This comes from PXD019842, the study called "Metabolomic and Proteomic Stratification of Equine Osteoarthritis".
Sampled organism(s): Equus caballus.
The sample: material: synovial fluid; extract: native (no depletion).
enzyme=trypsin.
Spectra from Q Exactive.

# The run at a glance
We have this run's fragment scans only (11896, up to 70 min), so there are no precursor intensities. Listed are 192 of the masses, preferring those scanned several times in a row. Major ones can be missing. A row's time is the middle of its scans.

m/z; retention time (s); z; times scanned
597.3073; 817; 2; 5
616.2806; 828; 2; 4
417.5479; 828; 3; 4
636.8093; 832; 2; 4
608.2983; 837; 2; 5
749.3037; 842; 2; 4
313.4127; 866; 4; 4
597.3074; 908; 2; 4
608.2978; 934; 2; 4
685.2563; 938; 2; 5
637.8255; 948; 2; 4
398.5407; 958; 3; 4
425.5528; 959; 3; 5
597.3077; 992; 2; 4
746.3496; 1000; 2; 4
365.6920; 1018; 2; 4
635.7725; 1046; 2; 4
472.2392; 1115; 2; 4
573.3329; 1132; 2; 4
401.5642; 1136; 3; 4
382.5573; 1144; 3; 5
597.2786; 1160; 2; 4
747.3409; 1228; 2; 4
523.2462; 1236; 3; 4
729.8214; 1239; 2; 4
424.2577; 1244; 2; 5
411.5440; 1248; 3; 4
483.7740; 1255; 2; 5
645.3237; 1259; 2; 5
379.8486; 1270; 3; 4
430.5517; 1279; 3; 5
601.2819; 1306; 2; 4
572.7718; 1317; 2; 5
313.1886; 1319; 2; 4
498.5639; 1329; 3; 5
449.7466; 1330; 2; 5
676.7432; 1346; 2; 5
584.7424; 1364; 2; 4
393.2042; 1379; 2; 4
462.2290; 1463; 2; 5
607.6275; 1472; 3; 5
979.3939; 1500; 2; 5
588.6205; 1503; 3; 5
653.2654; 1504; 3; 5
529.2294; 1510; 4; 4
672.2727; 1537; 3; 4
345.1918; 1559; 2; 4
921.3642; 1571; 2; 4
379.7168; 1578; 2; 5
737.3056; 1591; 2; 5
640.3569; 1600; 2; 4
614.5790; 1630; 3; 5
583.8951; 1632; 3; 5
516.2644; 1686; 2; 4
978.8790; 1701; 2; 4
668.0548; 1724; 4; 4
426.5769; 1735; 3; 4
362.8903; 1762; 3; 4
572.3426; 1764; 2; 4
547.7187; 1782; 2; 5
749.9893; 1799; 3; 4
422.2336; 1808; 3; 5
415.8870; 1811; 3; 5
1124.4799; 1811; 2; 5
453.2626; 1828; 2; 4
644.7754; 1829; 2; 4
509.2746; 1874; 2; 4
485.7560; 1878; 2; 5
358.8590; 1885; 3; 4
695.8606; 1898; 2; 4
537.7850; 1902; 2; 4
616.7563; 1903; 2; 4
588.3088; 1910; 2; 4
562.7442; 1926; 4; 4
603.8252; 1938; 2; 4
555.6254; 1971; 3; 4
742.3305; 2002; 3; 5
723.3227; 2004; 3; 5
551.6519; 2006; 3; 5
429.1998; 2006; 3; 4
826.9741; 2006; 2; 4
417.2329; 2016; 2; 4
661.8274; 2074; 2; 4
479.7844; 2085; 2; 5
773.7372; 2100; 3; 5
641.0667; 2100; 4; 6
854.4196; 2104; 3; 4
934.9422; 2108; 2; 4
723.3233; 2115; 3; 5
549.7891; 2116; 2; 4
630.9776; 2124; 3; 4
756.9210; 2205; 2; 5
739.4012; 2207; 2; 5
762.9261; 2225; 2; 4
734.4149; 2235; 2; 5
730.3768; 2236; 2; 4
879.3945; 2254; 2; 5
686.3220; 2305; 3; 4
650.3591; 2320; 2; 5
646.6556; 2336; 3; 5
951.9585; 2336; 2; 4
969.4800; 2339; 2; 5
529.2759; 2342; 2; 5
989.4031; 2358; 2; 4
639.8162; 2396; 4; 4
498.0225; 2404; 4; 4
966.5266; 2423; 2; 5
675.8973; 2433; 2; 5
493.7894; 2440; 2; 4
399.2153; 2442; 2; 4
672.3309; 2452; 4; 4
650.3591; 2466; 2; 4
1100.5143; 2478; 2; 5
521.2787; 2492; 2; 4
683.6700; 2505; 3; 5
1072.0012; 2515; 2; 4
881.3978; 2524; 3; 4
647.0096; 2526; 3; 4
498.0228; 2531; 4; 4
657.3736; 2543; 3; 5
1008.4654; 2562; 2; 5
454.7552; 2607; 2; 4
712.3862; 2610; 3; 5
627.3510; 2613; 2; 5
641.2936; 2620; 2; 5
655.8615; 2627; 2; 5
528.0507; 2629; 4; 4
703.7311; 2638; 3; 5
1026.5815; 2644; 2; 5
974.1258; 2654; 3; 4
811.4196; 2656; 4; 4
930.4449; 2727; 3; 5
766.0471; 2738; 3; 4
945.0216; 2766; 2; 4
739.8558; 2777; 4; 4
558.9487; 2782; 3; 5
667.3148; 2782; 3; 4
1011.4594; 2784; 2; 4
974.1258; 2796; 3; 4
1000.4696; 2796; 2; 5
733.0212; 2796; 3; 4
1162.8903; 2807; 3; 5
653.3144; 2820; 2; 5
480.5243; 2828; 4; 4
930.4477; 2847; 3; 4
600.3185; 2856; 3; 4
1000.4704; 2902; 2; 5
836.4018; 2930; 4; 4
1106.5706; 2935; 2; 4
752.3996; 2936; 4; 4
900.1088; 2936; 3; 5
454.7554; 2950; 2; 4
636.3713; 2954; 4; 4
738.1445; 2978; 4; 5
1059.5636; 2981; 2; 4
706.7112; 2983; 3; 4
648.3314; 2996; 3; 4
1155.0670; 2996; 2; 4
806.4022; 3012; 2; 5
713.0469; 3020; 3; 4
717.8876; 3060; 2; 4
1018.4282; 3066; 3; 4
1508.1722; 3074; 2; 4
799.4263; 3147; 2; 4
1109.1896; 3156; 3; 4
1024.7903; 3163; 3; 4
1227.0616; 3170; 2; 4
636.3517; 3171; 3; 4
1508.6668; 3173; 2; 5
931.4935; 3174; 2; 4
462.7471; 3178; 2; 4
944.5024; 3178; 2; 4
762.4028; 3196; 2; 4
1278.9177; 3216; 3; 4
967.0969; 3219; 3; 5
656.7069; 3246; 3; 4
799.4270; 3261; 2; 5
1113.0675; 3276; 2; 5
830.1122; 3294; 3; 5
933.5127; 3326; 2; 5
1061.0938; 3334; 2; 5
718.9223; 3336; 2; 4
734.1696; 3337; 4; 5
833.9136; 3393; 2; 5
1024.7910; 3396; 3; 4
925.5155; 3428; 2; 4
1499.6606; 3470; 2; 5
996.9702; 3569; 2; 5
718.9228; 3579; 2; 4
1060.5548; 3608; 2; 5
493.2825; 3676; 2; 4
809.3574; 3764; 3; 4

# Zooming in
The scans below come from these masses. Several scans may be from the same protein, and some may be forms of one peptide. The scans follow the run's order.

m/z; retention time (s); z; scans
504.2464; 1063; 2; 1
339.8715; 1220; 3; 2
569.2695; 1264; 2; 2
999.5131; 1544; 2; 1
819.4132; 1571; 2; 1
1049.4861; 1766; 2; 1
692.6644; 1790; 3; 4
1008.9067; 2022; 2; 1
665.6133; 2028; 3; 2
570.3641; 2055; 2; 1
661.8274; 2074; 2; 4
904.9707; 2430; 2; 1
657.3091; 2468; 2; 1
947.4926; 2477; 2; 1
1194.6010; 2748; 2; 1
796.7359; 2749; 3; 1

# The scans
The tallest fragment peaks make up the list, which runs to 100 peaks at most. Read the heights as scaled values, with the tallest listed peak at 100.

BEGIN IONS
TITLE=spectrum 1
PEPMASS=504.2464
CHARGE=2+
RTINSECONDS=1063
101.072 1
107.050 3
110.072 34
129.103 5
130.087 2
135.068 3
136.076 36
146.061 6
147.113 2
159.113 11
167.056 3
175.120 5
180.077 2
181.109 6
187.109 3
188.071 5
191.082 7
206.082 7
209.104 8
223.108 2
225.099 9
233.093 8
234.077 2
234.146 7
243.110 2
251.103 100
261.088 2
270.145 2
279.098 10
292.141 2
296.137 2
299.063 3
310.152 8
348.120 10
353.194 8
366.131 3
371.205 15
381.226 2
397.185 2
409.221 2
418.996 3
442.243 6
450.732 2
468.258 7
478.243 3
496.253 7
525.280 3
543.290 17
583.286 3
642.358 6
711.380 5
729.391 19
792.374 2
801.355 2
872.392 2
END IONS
Likeliest peptide: DYSVTAHSK [0.99]
From: L-lactate dehydrogenase (LDHA, A0A9L0S7B8)
Matched peaks: 147.113 -> y_1 | 234.146 -> y_2 | 371.205 -> y_3 | 442.243 -> y_4 | 543.290 -> y_5 | 642.358 -> y_6 | 729.391 -> y_7 | 279.098 -> b_2 | 366.131 -> b_3 | 129.103 -> y_1-H2O | 130.087 -> y_1-NH3 | 353.194 -> y_3-H2O | 525.280 -> y_5-H2O | 711.380 -> y_7-H2O | 261.088 -> b_2-H2O | 348.120 -> b_3-H2O | 251.103 -> a_2 | 159.113 -> internal SV-CO | 181.109 -> internal AH-CO | 187.109 -> internal SV | 209.104 -> internal AH | 225.099 -> internal HS | 292.141 -> internal TAH-H2O | 296.137 -> internal AHS | 310.152 -> internal TAH | 397.185 -> internal TAHS | 409.221 -> internal VTAH | 110.072 -> imm. H | 136.076 -> imm. Y

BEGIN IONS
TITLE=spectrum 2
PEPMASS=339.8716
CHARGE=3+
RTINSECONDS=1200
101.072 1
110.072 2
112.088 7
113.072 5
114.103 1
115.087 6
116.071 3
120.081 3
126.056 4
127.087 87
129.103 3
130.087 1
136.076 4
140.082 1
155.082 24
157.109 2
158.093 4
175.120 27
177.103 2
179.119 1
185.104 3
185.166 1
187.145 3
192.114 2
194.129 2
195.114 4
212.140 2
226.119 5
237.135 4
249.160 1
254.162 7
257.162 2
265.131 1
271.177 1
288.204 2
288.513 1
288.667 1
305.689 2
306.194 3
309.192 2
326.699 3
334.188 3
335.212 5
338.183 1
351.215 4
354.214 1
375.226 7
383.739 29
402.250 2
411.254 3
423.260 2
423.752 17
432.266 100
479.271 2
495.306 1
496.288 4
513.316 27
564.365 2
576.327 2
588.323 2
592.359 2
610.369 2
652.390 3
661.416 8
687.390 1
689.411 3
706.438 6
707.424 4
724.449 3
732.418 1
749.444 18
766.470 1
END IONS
Likeliest peptide: GPPPRPQLR [0.90]
From: Alpha-1-B glycoprotein (A1BG, F6VJR6)
Matched peaks: 175.120 -> y_1 | 288.204 -> y_2 | 513.316 -> y_4 | 257.162 -> y_4 2+ | 335.212 -> y_5 2+ | 766.470 -> y_6 | 383.739 -> y_6 2+ | 432.266 -> y_7 2+ | 288.513 -> y_7 3+ | 155.082 -> b_2 | 157.109 -> y_1-H2O | 158.093 -> y_1-NH3 | 271.177 -> y_2-NH3 | 495.306 -> y_4-H2O | 496.288 -> y_4-NH3 | 652.390 -> y_5-NH3 | 326.699 -> y_5-NH3 2+ | 749.444 -> y_6-NH3 | 375.226 -> y_6-NH3 2+ | 423.752 -> y_7-NH3 2+ | 127.087 -> a_2 | 195.114 -> internal PP | 226.119 -> internal PQ | 254.162 -> internal PR | 351.215 -> internal PPR | 479.271 -> internal PRPQ | 576.327 -> internal PPRPQ | 592.359 -> internal PRPQL | 689.411 -> internal PPRPQL | 101.072 -> imm. Q | 112.088 -> imm. R-NH3

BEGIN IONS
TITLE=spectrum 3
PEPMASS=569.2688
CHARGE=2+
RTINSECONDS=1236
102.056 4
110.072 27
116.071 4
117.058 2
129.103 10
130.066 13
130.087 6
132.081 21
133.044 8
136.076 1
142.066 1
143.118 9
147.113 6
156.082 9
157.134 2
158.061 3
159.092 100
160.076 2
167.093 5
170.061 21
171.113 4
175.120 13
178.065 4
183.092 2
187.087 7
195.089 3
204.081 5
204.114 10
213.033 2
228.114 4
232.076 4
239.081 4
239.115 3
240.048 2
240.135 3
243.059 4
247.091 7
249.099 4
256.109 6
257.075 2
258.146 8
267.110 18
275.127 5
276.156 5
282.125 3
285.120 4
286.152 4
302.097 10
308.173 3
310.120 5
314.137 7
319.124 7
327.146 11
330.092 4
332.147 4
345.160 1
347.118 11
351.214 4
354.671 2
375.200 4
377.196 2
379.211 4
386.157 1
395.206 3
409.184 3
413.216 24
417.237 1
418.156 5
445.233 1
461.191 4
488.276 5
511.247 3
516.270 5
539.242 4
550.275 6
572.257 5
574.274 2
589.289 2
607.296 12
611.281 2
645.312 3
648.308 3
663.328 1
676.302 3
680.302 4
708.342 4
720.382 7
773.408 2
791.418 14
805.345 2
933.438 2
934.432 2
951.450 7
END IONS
Likeliest peptide: WC[Carbamidomethyl]AIGHHEK [0.99]
From: Serotransferrin (TF, P27425)
Matched peaks: 147.113 -> y_1 | 276.156 -> y_2 | 413.216 -> y_3 | 550.275 -> y_4 | 607.296 -> y_5 | 720.382 -> y_6 | 791.418 -> y_7 | 951.450 -> y_8 | 347.118 -> b_2 | 418.156 -> b_3 | 129.103 -> y_1-H2O | 130.087 -> y_1-NH3 | 258.146 -> y_2-H2O | 395.206 -> y_3-H2O | 589.289 -> y_5-H2O | 773.408 -> y_7-H2O | 933.438 -> y_8-H2O | 934.432 -> y_8-NH3 | 319.124 -> a_2 | 143.118 -> internal IG-CO | 167.093 -> internal GH-CO | 171.113 -> internal IG | 195.089 -> internal GH | 204.081 -> internal C[Carbamidomethyl]A-CO | 232.076 -> internal C[Carbamidomethyl]A | 239.115 -> internal HE-CO | 249.099 -> internal HE-H2O | 267.110 -> internal HE | 275.127 -> internal HH | 308.173 -> internal IGH | 332.147 -> internal GHH | 345.160 -> internal C[Carbamidomethyl]AI | 379.211 -> internal AIGH | 445.233 -> internal IGHH | 461.191 -> internal GHHE | 102.056 -> imm. E | 110.072 -> imm. H | 133.044 -> imm. C(cam) | 159.092 -> imm. W

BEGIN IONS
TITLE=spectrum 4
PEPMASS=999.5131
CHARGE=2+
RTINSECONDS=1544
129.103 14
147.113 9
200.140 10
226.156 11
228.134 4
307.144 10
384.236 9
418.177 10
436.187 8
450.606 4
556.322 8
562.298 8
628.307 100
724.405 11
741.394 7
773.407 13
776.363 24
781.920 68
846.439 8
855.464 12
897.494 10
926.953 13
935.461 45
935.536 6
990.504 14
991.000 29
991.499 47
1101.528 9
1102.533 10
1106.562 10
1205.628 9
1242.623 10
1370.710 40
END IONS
Likeliest peptide: NLREDIRPEVPKDEC[Carbamidomethyl]K [0.99]
From: Serotransferrin (TF, P27425)
Matched peaks: 147.113 -> y_1 | 307.144 -> y_2 | 436.187 -> y_3 | 776.363 -> y_6 | 1101.528 -> y_9 | 1370.710 -> y_11 | 228.134 -> b_2 | 384.236 -> b_3 | 628.307 -> b_5 | 741.394 -> b_6 | 897.494 -> b_7 | 562.298 -> b_9 2+ | 724.405 -> b_12 2+ | 781.920 -> b_13 2+ | 846.439 -> b_14 2+ | 129.103 -> y_1-H2O | 418.177 -> y_3-H2O | 1106.562 -> b_9-NH3 | 1205.628 -> b_10-NH3 | 773.407 -> b_13-NH3 2+ | 200.140 -> a_2 | 990.504 -> parent-H2O 2+ | 991.000 -> parent-NH3 2+ | 226.156 -> internal PK | 991.499 -> parent-NH3 2+ iso1 | 1102.533 -> y_9 iso1

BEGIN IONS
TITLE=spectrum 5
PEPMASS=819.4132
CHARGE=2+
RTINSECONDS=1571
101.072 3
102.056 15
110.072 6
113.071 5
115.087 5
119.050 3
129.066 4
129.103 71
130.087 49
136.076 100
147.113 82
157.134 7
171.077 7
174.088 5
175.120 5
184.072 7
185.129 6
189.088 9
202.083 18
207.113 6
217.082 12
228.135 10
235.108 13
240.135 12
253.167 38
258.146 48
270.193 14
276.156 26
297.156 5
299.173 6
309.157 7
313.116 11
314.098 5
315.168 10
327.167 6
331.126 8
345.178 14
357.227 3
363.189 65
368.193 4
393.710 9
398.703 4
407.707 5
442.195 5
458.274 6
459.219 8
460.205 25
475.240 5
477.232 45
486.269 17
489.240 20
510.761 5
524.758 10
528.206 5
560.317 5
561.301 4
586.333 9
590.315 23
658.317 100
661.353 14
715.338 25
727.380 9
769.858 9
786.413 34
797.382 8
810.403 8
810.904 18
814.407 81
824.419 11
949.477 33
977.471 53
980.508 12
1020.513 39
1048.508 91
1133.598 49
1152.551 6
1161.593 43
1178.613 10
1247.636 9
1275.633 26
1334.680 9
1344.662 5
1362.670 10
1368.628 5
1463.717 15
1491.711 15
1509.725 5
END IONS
Likeliest peptide: LRSEGDGVYALNSEK [0.99]
From: Haptoglobin (LOC100067869, F6XWM5)
Matched peaks: 147.113 -> y_1 | 276.156 -> y_2 | 363.189 -> y_3 | 477.232 -> y_4 | 590.315 -> y_5 | 661.353 -> y_6 | 824.419 -> y_7 | 980.508 -> y_9 | 1152.551 -> y_11 | 1368.628 -> y_13 | 270.193 -> b_2 | 357.227 -> b_3 | 486.269 -> b_4 | 658.317 -> b_6 | 715.338 -> b_7 | 814.407 -> b_8 | 407.707 -> b_8 2+ | 977.471 -> b_9 | 489.240 -> b_9 2+ | 1048.508 -> b_10 | 524.758 -> b_10 2+ | 1161.593 -> b_11 | 1275.633 -> b_12 | 1362.670 -> b_13 | 1491.711 -> b_14 | 129.103 -> y_1-H2O | 130.087 -> y_1-NH3 | 258.146 -> y_2-H2O | 345.178 -> y_3-H2O | 459.219 -> y_4-H2O | 460.205 -> y_4-NH3 | 253.167 -> b_2-NH3 | 797.382 -> b_8-NH3 | 398.703 -> b_8-H2O 2+ | 1344.662 -> b_13-H2O | 458.274 -> a_4 | 786.413 -> a_8 | 949.477 -> a_9 | 1020.513 -> a_10 | 1133.598 -> a_11 | 1247.636 -> a_12 | 1334.680 -> a_13 | 1463.717 -> a_14 | 810.403 -> parent-H2O 2+ | 810.904 -> parent-NH3 2+ | 157.134 -> internal AL-CO | 174.088 -> internal NS-CO | 184.072 -> internal NS-H2O | 185.129 -> internal AL | 189.088 -> internal SE-CO | 202.083 -> internal NS | 207.113 -> internal YA-CO | 217.082 -> internal SE | 228.135 -> internal LN | 235.108 -> internal YA | 297.156 -> internal LNS-H2O | 299.173 -> internal ALN | 313.116 -> internal NSE-H2O | 315.168 -> internal LNS | 331.126 -> internal NSE | 102.056 -> imm. E | 136.076 -> imm. Y

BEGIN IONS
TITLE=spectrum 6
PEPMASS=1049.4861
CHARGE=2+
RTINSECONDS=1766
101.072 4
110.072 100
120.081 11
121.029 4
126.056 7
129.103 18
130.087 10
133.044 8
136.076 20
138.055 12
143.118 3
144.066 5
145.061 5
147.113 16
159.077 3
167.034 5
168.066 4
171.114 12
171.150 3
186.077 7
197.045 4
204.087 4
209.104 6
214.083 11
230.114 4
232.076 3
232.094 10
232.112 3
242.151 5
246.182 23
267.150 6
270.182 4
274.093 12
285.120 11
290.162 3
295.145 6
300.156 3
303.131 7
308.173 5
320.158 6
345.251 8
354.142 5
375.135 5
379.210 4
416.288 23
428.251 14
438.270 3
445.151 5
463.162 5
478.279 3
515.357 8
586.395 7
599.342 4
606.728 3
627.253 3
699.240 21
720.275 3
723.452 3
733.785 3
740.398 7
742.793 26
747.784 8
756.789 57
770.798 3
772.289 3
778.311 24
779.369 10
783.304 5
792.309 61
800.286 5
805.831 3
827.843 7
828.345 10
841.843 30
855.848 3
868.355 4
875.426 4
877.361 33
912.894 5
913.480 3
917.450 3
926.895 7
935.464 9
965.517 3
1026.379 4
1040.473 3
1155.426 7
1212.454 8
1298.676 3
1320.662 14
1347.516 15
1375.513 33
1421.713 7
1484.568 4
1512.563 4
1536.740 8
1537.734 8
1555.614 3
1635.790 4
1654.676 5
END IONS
Likeliest peptide: SGSAC[Carbamidomethyl]VDTPEEGYHAVAVVK plus a sodium ion in place of a proton (+21.982 Da), site not determined [0.90]
From: Serotransferrin (TF, P27425)
Matched peaks: 147.113 -> y_1 | 246.182 -> y_2 | 345.251 -> y_3 | 416.288 -> y_4 | 515.357 -> y_5 | 586.395 -> y_6 | 723.452 -> y_7 | 1320.662 -> y_12 | 1421.713 -> y_13 | 1536.740 -> y_14 | 145.061 -> b_2 | 232.094 -> b_3 | 303.131 -> b_4 | 463.162 -> b_5 | 778.311 -> b_8 | 1155.426 -> b_11 | 1212.454 -> b_12 | 1375.513 -> b_13 | 1512.563 -> b_14 | 756.789 -> b_14 2+ | 792.309 -> b_15 2+ | 841.843 -> b_16 2+ | 877.361 -> b_17 2+ | 926.895 -> b_18 2+ | 129.103 -> y_1-H2O | 130.087 -> y_1-NH3 | 214.083 -> b_3-H2O | 285.120 -> b_4-H2O | 445.151 -> b_5-H2O | 747.784 -> b_14-H2O 2+ | 783.304 -> b_15-H2O 2+ | 868.355 -> b_17-H2O 2+ | 1347.516 -> a_13 | 1484.568 -> a_14 | 1040.473 -> parent-H2O 2+ | 143.118 -> internal AV-CO | 159.077 -> internal SA | 171.114 -> internal AV | 209.104 -> internal HA | 232.076 -> internal AC[Carbamidomethyl] | 242.151 -> internal AVA | 270.182 -> internal VAV | 308.173 -> internal HAV | 375.135 -> internal C[Carbamidomethyl]VD | 379.210 -> internal HAVA | 110.072 -> imm. H | 133.044 -> imm. C(cam) | 136.076 -> imm. Y | 1537.734 -> y_14 iso1

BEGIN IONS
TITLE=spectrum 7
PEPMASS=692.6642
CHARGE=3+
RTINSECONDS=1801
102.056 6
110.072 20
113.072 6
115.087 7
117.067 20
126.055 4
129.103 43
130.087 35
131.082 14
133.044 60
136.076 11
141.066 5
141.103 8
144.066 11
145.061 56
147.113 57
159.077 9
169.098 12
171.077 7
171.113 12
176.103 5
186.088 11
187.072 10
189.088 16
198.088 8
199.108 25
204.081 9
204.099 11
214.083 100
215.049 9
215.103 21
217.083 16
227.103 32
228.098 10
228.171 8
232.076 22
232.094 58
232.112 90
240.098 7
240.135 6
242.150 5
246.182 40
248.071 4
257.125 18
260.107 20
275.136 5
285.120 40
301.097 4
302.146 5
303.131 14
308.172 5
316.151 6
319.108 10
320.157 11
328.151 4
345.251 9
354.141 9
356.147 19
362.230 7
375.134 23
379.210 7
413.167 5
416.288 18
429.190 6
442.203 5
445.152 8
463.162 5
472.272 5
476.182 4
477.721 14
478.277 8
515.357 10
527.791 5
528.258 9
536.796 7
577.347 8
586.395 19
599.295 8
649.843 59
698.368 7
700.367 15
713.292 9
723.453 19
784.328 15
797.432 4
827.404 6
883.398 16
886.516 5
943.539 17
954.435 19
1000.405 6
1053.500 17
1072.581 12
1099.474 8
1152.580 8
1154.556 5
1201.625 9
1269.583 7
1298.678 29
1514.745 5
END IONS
Relative to scan 6, the neutral mass is about 21.99 Da lighter. Shared peaks include scan 6's b_5, y_1, y_2, y_3, y_4, y_5, y_6 and y_7. Shifted by that mass: that scan's y_12 to 1298.678, y_14 to 1514.745.
Likeliest peptide: SGSAC[Carbamidomethyl]VDTPEEGYHAVAVVK [0.99]
From: Serotransferrin (TF, P27425)
Matched peaks: 147.113 -> y_1 | 246.182 -> y_2 | 345.251 -> y_3 | 416.288 -> y_4 | 515.357 -> y_5 | 586.395 -> y_6 | 723.453 -> y_7 | 362.230 -> y_7 2+ | 886.516 -> y_8 | 943.539 -> y_9 | 472.272 -> y_9 2+ | 1072.581 -> y_10 | 536.796 -> y_10 2+ | 1201.625 -> y_11 | 1298.678 -> y_12 | 649.843 -> y_12 2+ | 700.367 -> y_13 2+ | 1514.745 -> y_14 | 145.061 -> b_2 | 232.094 -> b_3 | 303.131 -> b_4 | 463.162 -> b_5 | 129.103 -> y_1-H2O | 130.087 -> y_1-NH3 | 228.171 -> y_2-H2O | 527.791 -> y_10-H2O 2+ | 214.083 -> b_3-H2O | 285.120 -> b_4-H2O | 445.152 -> b_5-H2O | 117.067 -> a_2 | 204.099 -> a_3 | 275.136 -> a_4 | 131.082 -> internal SA-CO | 141.066 -> internal SA-H2O | 159.077 -> internal SA | 171.113 -> internal AV | 187.072 -> internal EG | 189.088 -> internal DT-CO | 199.108 -> internal TP | 204.081 -> internal AC[Carbamidomethyl]-CO | 215.103 -> internal VD | 217.083 -> internal DT | 227.103 -> internal PE | 232.076 -> internal AC[Carbamidomethyl] | 232.112 -> internal C[Carbamidomethyl]V-CO | 242.150 -> internal AVA | 260.107 -> internal C[Carbamidomethyl]V | 301.097 -> internal SAC[Carbamidomethyl]-H2O | 308.172 -> internal HAV | 316.151 -> internal VDT | 319.108 -> internal SAC[Carbamidomethyl] | 328.151 -> internal TPE | 356.147 -> internal PEE | 375.134 -> internal C[Carbamidomethyl]VD | 379.210 -> internal HAVA | 413.167 -> internal PEEG | 429.190 -> internal GYHA | 476.182 -> internal C[Carbamidomethyl]VDT | 713.292 -> internal PEEGYH | 102.056 -> imm. E | 110.072 -> imm. H | 133.044 -> imm. C(cam) | 136.076 -> imm. Y

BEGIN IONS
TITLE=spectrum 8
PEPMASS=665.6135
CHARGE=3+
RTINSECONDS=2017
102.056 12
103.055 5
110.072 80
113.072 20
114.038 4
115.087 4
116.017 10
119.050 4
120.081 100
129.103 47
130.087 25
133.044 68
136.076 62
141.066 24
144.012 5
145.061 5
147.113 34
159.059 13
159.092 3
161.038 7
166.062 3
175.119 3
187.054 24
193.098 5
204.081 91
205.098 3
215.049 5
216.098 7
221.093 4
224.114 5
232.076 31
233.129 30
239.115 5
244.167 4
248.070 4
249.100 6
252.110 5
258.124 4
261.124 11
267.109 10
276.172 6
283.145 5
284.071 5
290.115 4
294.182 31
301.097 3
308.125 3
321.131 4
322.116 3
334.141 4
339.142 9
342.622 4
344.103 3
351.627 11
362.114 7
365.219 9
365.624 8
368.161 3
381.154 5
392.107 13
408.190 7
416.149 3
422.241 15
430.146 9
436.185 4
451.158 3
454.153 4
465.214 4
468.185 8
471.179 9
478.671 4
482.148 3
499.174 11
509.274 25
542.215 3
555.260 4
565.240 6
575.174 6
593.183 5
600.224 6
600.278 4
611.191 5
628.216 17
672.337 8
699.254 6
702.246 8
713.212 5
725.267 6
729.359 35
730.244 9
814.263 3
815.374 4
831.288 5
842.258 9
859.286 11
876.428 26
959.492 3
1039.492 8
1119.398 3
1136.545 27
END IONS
Likeliest peptide: C[Carbamidomethyl]AC[Carbamidomethyl]SNHEPYFGYSGAFK [0.99]
From: Serotransferrin (TF, P27425)
Matched peaks: 147.113 -> y_1 | 294.182 -> y_2 | 365.219 -> y_3 | 422.241 -> y_4 | 509.274 -> y_5 | 672.337 -> y_6 | 729.359 -> y_7 | 876.428 -> y_8 | 1039.492 -> y_9 | 1136.545 -> y_10 | 232.076 -> b_2 | 392.107 -> b_3 | 593.183 -> b_5 | 730.244 -> b_6 | 365.624 -> b_6 2+ | 859.286 -> b_7 | 430.146 -> b_7 2+ | 478.671 -> b_8 2+ | 1119.398 -> b_9 | 129.103 -> y_1-H2O | 130.087 -> y_1-NH3 | 276.172 -> y_2-H2O | 575.174 -> b_5-H2O | 713.212 -> b_6-NH3 | 842.258 -> b_7-NH3 | 133.044 -> a_1 | 204.081 -> a_2 | 702.246 -> a_6 | 831.288 -> a_7 | 145.061 -> internal SG | 193.098 -> internal GY-CO | 205.098 -> internal FG | 216.098 -> internal SGA | 221.093 -> internal GY | 224.114 -> internal NH-CO | 233.129 -> internal PY-CO | 239.115 -> internal HE-CO | 248.070 -> internal C[Carbamidomethyl]S | 249.100 -> internal HE-H2O | 252.110 -> internal NH | 261.124 -> internal PY | 267.109 -> internal HE | 290.115 -> internal GYS-H2O | 308.125 -> internal GYS | 321.131 -> internal SNH-H2O | 339.142 -> internal SNH | 344.103 -> internal C[Carbamidomethyl]SN-H2O | 362.114 -> internal C[Carbamidomethyl]SN | 368.161 -> internal YFG | 381.154 -> internal NHE | 408.190 -> internal PYF | 465.214 -> internal PYFG | 468.185 -> internal SNHE | 499.174 -> internal C[Carbamidomethyl]SNH | 102.056 -> imm. E | 110.072 -> imm. H | 120.081 -> imm. F | 136.076 -> imm. Y

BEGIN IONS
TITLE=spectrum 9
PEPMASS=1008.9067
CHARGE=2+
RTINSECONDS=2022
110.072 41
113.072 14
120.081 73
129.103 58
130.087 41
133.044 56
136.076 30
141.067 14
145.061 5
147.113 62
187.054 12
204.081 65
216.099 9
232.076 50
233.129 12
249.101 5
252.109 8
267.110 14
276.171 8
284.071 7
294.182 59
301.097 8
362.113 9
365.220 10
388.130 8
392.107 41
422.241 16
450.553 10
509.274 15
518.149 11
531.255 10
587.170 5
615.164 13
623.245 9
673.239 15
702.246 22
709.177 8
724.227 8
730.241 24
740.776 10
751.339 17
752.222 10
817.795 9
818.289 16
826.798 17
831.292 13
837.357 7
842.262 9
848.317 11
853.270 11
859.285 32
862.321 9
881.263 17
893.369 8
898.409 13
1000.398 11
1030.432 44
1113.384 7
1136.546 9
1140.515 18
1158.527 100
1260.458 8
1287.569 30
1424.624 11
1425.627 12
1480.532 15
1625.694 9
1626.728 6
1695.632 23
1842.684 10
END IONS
Likeliest peptide: unidentified

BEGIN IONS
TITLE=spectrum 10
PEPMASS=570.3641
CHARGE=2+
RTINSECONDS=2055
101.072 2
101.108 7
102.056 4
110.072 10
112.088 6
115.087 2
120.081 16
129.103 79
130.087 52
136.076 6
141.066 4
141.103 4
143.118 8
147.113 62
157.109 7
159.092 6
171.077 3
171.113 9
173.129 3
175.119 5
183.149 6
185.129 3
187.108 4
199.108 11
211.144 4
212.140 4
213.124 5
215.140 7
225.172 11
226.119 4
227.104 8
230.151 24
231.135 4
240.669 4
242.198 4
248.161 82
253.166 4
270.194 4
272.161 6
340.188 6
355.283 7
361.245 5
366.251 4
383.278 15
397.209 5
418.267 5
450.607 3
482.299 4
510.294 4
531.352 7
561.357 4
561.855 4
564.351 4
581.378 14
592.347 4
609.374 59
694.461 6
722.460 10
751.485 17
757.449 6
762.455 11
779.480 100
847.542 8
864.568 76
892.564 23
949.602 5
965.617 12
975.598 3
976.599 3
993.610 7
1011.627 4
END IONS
Likeliest peptide: RILPELGITK [0.99]
From: Serpin family A member 1 (SERPINA1, A0A5F5PRE7)
Matched peaks: 147.113 -> y_1 | 248.161 -> y_2 | 361.245 -> y_3 | 418.267 -> y_4 | 531.352 -> y_5 | 757.449 -> y_7 | 270.194 -> b_2 | 383.278 -> b_3 | 609.374 -> b_5 | 722.460 -> b_6 | 779.480 -> b_7 | 892.564 -> b_8 | 993.610 -> b_9 | 129.103 -> y_1-H2O | 130.087 -> y_1-NH3 | 230.151 -> y_2-H2O | 231.135 -> y_2-NH3 | 253.166 -> b_2-NH3 | 366.251 -> b_3-NH3 | 592.347 -> b_5-NH3 | 762.455 -> b_7-NH3 | 975.598 -> b_9-H2O | 242.198 -> a_2 | 355.283 -> a_3 | 581.378 -> a_5 | 694.461 -> a_6 | 751.485 -> a_7 | 864.568 -> a_8 | 965.617 -> a_9 | 561.357 -> parent-H2O 2+ | 561.855 -> parent-NH3 2+ | 143.118 -> internal LG-CO | 171.113 -> internal LG | 183.149 -> internal LP-CO | 199.108 -> internal PE-CO | 211.144 -> internal LP | 215.140 -> internal IT | 227.104 -> internal PE | 272.161 -> internal GIT | 340.188 -> internal LPE | 397.209 -> internal PELG | 510.294 -> internal PELGI | 101.108 -> imm. K | 102.056 -> imm. E | 112.088 -> imm. R-NH3 | 976.599 -> b_9-H2O iso1

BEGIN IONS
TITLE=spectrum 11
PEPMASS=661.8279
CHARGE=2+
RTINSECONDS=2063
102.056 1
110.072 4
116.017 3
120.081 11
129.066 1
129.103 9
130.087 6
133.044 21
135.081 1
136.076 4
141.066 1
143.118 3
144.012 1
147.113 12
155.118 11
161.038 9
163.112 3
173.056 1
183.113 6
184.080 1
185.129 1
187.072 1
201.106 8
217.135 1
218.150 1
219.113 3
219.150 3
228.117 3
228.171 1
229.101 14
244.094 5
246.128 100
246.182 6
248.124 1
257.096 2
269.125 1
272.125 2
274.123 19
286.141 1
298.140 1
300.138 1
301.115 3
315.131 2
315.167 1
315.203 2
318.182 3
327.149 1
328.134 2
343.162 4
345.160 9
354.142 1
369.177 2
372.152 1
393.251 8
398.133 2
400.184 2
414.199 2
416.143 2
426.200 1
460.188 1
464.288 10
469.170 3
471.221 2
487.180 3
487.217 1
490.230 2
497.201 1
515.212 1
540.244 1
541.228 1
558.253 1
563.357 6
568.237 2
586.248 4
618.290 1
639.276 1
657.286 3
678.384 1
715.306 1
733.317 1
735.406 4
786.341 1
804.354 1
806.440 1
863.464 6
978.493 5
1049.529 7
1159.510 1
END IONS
Likeliest peptide: C[Carbamidomethyl]LADGAGDVAFVK [0.99]
From: Serotransferrin (TF, P27425)
Matched peaks: 147.113 -> y_1 | 246.182 -> y_2 | 393.251 -> y_3 | 464.288 -> y_4 | 563.357 -> y_5 | 678.384 -> y_6 | 735.406 -> y_7 | 806.440 -> y_8 | 863.464 -> y_9 | 978.493 -> y_10 | 1049.529 -> y_11 | 274.123 -> b_2 | 345.160 -> b_3 | 460.188 -> b_4 | 129.103 -> y_1-H2O | 130.087 -> y_1-NH3 | 228.171 -> y_2-H2O | 327.149 -> b_3-H2O | 133.044 -> a_1 | 246.128 -> a_2 | 129.066 -> internal GA | 173.056 -> internal DG | 185.129 -> internal LA | 187.072 -> internal AD | 219.113 -> internal AF | 244.094 -> internal ADG | 272.125 -> internal GDV | 286.141 -> internal DVA | 301.115 -> internal DGAG | 315.131 -> internal ADGA | 318.182 -> internal VAF | 343.162 -> internal AGDV | 120.081 -> imm. F

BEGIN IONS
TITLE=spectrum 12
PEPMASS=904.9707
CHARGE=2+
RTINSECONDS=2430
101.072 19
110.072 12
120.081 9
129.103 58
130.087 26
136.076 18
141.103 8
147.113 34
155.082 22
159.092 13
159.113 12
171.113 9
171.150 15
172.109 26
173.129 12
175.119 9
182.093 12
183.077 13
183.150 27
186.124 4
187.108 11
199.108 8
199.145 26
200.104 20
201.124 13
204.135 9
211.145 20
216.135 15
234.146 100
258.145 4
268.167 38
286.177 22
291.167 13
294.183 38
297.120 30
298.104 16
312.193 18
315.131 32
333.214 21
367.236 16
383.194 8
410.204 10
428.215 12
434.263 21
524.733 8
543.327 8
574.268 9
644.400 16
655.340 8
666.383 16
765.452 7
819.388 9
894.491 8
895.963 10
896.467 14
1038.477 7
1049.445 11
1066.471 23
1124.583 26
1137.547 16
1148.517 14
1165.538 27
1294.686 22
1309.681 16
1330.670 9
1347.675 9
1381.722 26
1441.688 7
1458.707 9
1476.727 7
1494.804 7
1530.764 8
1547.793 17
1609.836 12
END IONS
Likeliest peptide: QADLSGITEEVPLTVSK with a sodium ion in place of a proton (+21.982 Da) (unlocalised) [0.90]
From: Serpin family A member 1 (SERPINA1, A0A5F5PRE7)
Matched peaks: 147.113 -> y_1 | 234.146 -> y_2 | 333.214 -> y_3 | 434.263 -> y_4 | 644.400 -> y_6 | 894.491 -> y_8 | 1124.583 -> y_10 | 1294.686 -> y_12 | 1381.722 -> y_13 | 1494.804 -> y_14 | 1609.836 -> y_15 | 200.104 -> b_2 | 315.131 -> b_3 | 428.215 -> b_4 | 1066.471 -> b_10 | 1165.538 -> b_11 | 1476.727 -> b_14 | 129.103 -> y_1-H2O | 130.087 -> y_1-NH3 | 216.135 -> y_2-H2O | 182.093 -> b_2-H2O | 183.077 -> b_2-NH3 | 297.120 -> b_3-H2O | 298.104 -> b_3-NH3 | 410.204 -> b_4-H2O | 1049.445 -> b_10-NH3 | 1148.517 -> b_11-NH3 | 1458.707 -> b_14-H2O | 101.072 -> a_1 | 172.109 -> a_2 | 1038.477 -> a_10 | 1137.547 -> a_11 | 895.963 -> parent-H2O 2+ | 159.113 -> internal VS-CO | 171.113 -> internal GI | 173.129 -> internal LS-CO | 183.150 -> internal PL-CO | 187.108 -> internal VS | 201.124 -> internal LS | 211.145 -> internal PL | 258.145 -> internal LSG | 294.183 -> internal PLT-H2O | 312.193 -> internal PLT | 896.467 -> parent-H2O 2+ iso1

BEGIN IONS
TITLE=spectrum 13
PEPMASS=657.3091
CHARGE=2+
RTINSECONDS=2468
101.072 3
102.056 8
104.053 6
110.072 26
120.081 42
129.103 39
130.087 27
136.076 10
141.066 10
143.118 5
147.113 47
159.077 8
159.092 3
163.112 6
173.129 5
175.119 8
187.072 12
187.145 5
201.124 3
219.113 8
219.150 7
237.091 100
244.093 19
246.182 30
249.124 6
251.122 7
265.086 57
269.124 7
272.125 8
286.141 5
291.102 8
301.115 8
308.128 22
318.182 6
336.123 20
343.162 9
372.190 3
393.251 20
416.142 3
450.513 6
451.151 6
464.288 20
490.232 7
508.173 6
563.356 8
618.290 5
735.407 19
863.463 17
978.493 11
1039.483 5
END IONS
Against scan 11, the neutral mass is about 9.04 Da lighter. The peaks in common include that scan's y_1, y_2, y_3, y_4, y_5, y_7, y_9 and y_10. Moved by the same mass: that scan's b_2 to 265.086, b_3 to 336.123, b_4 to 451.151.
Likeliest peptide: C[Trioxidation]LADGAGDVAFVK [0.85]; else anything else [0.15]
From: Serotransferrin (TF, P27425)
Matched peaks: 147.113 -> y_1 | 246.182 -> y_2 | 393.251 -> y_3 | 464.288 -> y_4 | 563.356 -> y_5 | 735.407 -> y_7 | 863.463 -> y_9 | 978.493 -> y_10 | 265.086 -> b_2 | 336.123 -> b_3 | 451.151 -> b_4 | 508.173 -> b_5 | 129.103 -> y_1-H2O | 130.087 -> y_1-NH3 | 237.091 -> a_2 | 308.128 -> a_3 | 159.077 -> internal AD-CO | 187.072 -> internal AD | 219.113 -> internal AF | 244.093 -> internal ADG | 272.125 -> internal GDV | 286.141 -> internal DVA | 301.115 -> internal DGAG | 318.182 -> internal VAF | 343.162 -> internal AGDV | 120.081 -> imm. F

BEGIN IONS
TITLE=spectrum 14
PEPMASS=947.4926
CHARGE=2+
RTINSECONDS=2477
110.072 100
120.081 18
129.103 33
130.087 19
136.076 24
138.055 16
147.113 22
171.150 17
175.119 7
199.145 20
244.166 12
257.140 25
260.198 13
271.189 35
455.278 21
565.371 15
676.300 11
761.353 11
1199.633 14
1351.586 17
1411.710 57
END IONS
Likeliest peptide: VVFHPDYQEVDIGLIK + a sodium ion in place of a proton (+21.982 Da) (site open) [0.40]; else anything else [0.60]
From: Haptoglobin (LOC100067869, F6XWM5), if the peptide is right
Matched peaks: 147.113 -> y_1 | 260.198 -> y_2 | 1199.633 -> y_10 | 1411.710 -> y_12 | 199.145 -> b_2 | 1351.586 -> b_11 | 676.300 -> b_11 2+ | 761.353 -> b_13 2+ | 129.103 -> y_1-H2O | 130.087 -> y_1-NH3 | 171.150 -> a_2 | 110.072 -> imm. H | 120.081 -> imm. F | 136.076 -> imm. Y

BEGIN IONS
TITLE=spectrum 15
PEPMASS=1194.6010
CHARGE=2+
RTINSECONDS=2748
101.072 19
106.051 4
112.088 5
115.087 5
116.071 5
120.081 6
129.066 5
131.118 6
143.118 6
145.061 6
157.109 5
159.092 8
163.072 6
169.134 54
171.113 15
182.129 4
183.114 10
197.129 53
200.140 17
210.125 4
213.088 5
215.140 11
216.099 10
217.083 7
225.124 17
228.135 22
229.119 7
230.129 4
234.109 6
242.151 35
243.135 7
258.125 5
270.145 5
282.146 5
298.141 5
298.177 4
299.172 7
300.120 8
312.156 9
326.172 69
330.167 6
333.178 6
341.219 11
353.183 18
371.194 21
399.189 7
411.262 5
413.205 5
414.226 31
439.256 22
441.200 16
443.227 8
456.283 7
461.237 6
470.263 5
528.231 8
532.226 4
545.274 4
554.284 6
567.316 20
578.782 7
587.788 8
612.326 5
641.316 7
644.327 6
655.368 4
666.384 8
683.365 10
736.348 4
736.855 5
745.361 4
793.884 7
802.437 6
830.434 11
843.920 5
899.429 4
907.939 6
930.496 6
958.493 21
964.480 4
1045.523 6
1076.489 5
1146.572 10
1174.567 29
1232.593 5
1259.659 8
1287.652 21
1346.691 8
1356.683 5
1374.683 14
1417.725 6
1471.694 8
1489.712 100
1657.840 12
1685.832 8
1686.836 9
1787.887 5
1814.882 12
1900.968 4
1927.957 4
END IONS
Likeliest peptide: AWRPTAFQSELSDPVELQVAGS [0.99]
From: Alpha-1-B glycoprotein (A1BG, F6VJR6)
Matched peaks: 106.051 -> y_1 | 163.072 -> y_2 | 234.109 -> y_3 | 333.178 -> y_4 | 461.237 -> y_5 | 802.437 -> y_8 | 258.125 -> b_2 | 414.226 -> b_3 | 612.326 -> b_5 | 683.365 -> b_6 | 830.434 -> b_7 | 958.493 -> b_8 | 1045.523 -> b_9 | 1174.567 -> b_10 | 1287.652 -> b_11 | 644.327 -> b_11 2+ | 1374.683 -> b_12 | 1489.712 -> b_13 | 745.361 -> b_13 2+ | 793.884 -> b_14 2+ | 1685.832 -> b_15 | 1814.882 -> b_16 | 907.939 -> b_16 2+ | 1927.957 -> b_17 | 964.480 -> b_17 2+ | 145.061 -> y_2-H2O | 216.099 -> y_3-H2O | 443.227 -> y_5-H2O | 1356.683 -> b_12-H2O | 1471.694 -> b_13-H2O | 736.348 -> b_13-H2O 2+ | 899.429 -> b_16-NH3 2+ | 230.129 -> a_2 | 655.368 -> a_6 | 930.496 -> a_8 | 1146.572 -> a_10 | 1259.659 -> a_11 | 1346.691 -> a_12 | 1657.840 -> a_15 | 228.135 -> internal VAG | 270.145 -> internal PTA | 299.172 -> internal QVA | 300.120 -> internal SDP | 312.156 -> internal DPV | 326.172 -> internal PVE | 330.167 -> internal SEL | 341.219 -> internal LQV | 353.183 -> internal ELQ-H2O | 371.194 -> internal ELQ | 399.189 -> internal SDPV | 413.205 -> internal LSDP | 439.256 -> internal PVEL | 441.200 -> internal DPVE | 470.263 -> internal VELQ | 545.274 -> internal PTAFQ | 567.316 -> internal PVELQ | 666.384 -> internal PVELQV | 101.072 -> imm. Q | 112.088 -> imm. R-NH3 | 120.081 -> imm. F | 159.092 -> imm. W | 736.855 -> b_13-H2O 2+ iso1 | 1686.836 -> b_15 iso1

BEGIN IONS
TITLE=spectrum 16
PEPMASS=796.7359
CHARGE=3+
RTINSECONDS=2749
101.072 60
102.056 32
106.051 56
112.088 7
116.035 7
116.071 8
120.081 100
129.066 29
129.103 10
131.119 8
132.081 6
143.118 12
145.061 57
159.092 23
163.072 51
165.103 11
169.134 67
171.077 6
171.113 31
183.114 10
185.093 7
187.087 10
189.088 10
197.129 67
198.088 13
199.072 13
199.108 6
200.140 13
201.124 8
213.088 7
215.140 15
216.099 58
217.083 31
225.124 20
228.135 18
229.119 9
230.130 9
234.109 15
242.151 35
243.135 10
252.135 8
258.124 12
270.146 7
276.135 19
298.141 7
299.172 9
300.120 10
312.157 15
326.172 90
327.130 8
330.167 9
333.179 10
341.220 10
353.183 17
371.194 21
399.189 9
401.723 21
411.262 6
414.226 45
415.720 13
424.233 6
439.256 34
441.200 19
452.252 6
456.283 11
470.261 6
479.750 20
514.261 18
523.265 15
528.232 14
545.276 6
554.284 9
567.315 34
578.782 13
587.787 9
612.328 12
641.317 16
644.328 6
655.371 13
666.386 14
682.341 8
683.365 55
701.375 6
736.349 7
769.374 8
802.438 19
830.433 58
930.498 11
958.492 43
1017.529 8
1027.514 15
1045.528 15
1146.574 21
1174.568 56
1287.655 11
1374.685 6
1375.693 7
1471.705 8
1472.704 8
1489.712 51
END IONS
The same neutral mass as scan 15, at another charge and at about the same time. Recurring here: that scan's b_11 2+, b_12, b_13, y_1, y_2, y_3, y_4 and y_8.
Likeliest peptide: AWRPTAFQSELSDPVELQVAGS [0.99]
From: Alpha-1-B glycoprotein (A1BG, F6VJR6)
Matched peaks: 106.051 -> y_1 | 163.072 -> y_2 | 234.109 -> y_3 | 333.179 -> y_4 | 802.438 -> y_8 | 258.124 -> b_2 | 414.226 -> b_3 | 612.328 -> b_5 | 683.365 -> b_6 | 830.433 -> b_7 | 415.720 -> b_7 2+ | 958.492 -> b_8 | 479.750 -> b_8 2+ | 1045.528 -> b_9 | 523.265 -> b_9 2+ | 1174.568 -> b_10 | 587.787 -> b_10 2+ | 1287.655 -> b_11 | 644.328 -> b_11 2+ | 1374.685 -> b_12 | 1489.712 -> b_13 | 145.061 -> y_2-H2O | 216.099 -> y_3-H2O | 1027.514 -> b_9-H2O | 514.261 -> b_9-H2O 2+ | 578.782 -> b_10-H2O 2+ | 1471.705 -> b_13-H2O | 736.349 -> b_13-H2O 2+ | 230.130 -> a_2 | 655.371 -> a_6 | 930.498 -> a_8 | 1017.529 -> a_9 | 1146.574 -> a_10 | 129.066 -> internal AG | 143.118 -> internal VA-CO | 169.134 -> internal PV-CO | 171.113 -> internal VA | 183.114 -> internal LS-H2O | 185.093 -> internal DP-CO | 189.088 -> internal SE-CO | 197.129 -> internal PV | 199.072 -> internal SE-H2O | 199.108 -> internal PT | 200.140 -> internal QV-CO | 201.124 -> internal LS | 213.088 -> internal DP | 215.140 -> internal EL-CO | 217.083 -> internal SE | 225.124 -> internal EL-H2O | 228.135 -> internal QV | 229.119 -> internal VE | 242.151 -> internal LQ | 243.135 -> internal EL | 252.135 -> internal PTA-H2O | 270.146 -> internal PTA | 276.135 -> internal FQ | 299.172 -> internal QVA | 300.120 -> internal SDP | 312.157 -> internal DPV | 326.172 -> internal PVE | 330.167 -> internal SEL | 341.220 -> internal LQV | 353.183 -> internal ELQ-H2O | 371.194 -> internal ELQ | 399.189 -> internal SDPV | 439.256 -> internal PVEL | 441.200 -> internal DPVE | 470.261 -> internal VELQ | 545.276 -> internal PTAFQ | 567.315 -> internal PVELQ | 666.386 -> internal PVELQV | 101.072 -> imm. Q | 102.056 -> imm. E | 112.088 -> imm. R-NH3 | 120.081 -> imm. F | 159.092 -> imm. W | 1375.693 -> b_12 iso1 | 1472.704 -> b_13-H2O iso1

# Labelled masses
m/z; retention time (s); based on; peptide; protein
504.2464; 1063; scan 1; DYSVTAHSK; LDHA
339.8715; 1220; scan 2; GPPPRPQLR; A1BG
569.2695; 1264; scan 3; WC[Carbamidomethyl]AIGHHEK; TF
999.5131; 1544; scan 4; NLREDIRPEVPKDEC[Carbamidomethyl]K; TF
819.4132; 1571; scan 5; LRSEGDGVYALNSEK; Haptoglobin (F6XWM5)
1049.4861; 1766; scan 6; SGSAC[Carbamidomethyl]VDTPEEGYHAVAVVK with a sodium ion in place of a proton (+21.982 Da) (unlocalised); TF
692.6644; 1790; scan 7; SGSAC[Carbamidomethyl]VDTPEEGYHAVAVVK; TF
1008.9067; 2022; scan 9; unknown; -
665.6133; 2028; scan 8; C[Carbamidomethyl]AC[Carbamidomethyl]SNHEPYFGYSGAFK; TF
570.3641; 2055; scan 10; RILPELGITK; SERPINA1
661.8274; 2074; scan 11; C[Carbamidomethyl]LADGAGDVAFVK; TF
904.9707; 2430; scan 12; QADLSGITEEVPLTVSK with a sodium ion in place of a proton (+21.982 Da); the site is not settled; SERPINA1
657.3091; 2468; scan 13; C[Trioxidation]LADGAGDVAFVK; TF
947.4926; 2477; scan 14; VVFHPDYQEVDIGLIK + a sodium ion in place of a proton (+21.982 Da) (site open) (only a guess); Haptoglobin (F6XWM5), if the peptide is right
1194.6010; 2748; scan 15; AWRPTAFQSELSDPVELQVAGS; A1BG
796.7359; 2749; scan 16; AWRPTAFQSELSDPVELQVAGS; A1BG

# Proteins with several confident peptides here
- Scans 2, 15 and 16: 2 peptides of Alpha-1-B glycoprotein (A1BG, F6VJR6). These scans cover residues 408-416 and 485-506 of its 506 residues.
- Scans 3, 4, 6, 7, 8, 11 and 13: 5 peptides of Serotransferrin (TF, P27425). These scans cover residues 198-227, 346-361, 365-373 and 437-456 of its 706 residues.
- Scans 10 and 12: 2 peptides of Serpin family A member 1 (SERPINA1, A0A5F5PRE7). These scans cover residues 328-337 and 383-399 of its 462 residues.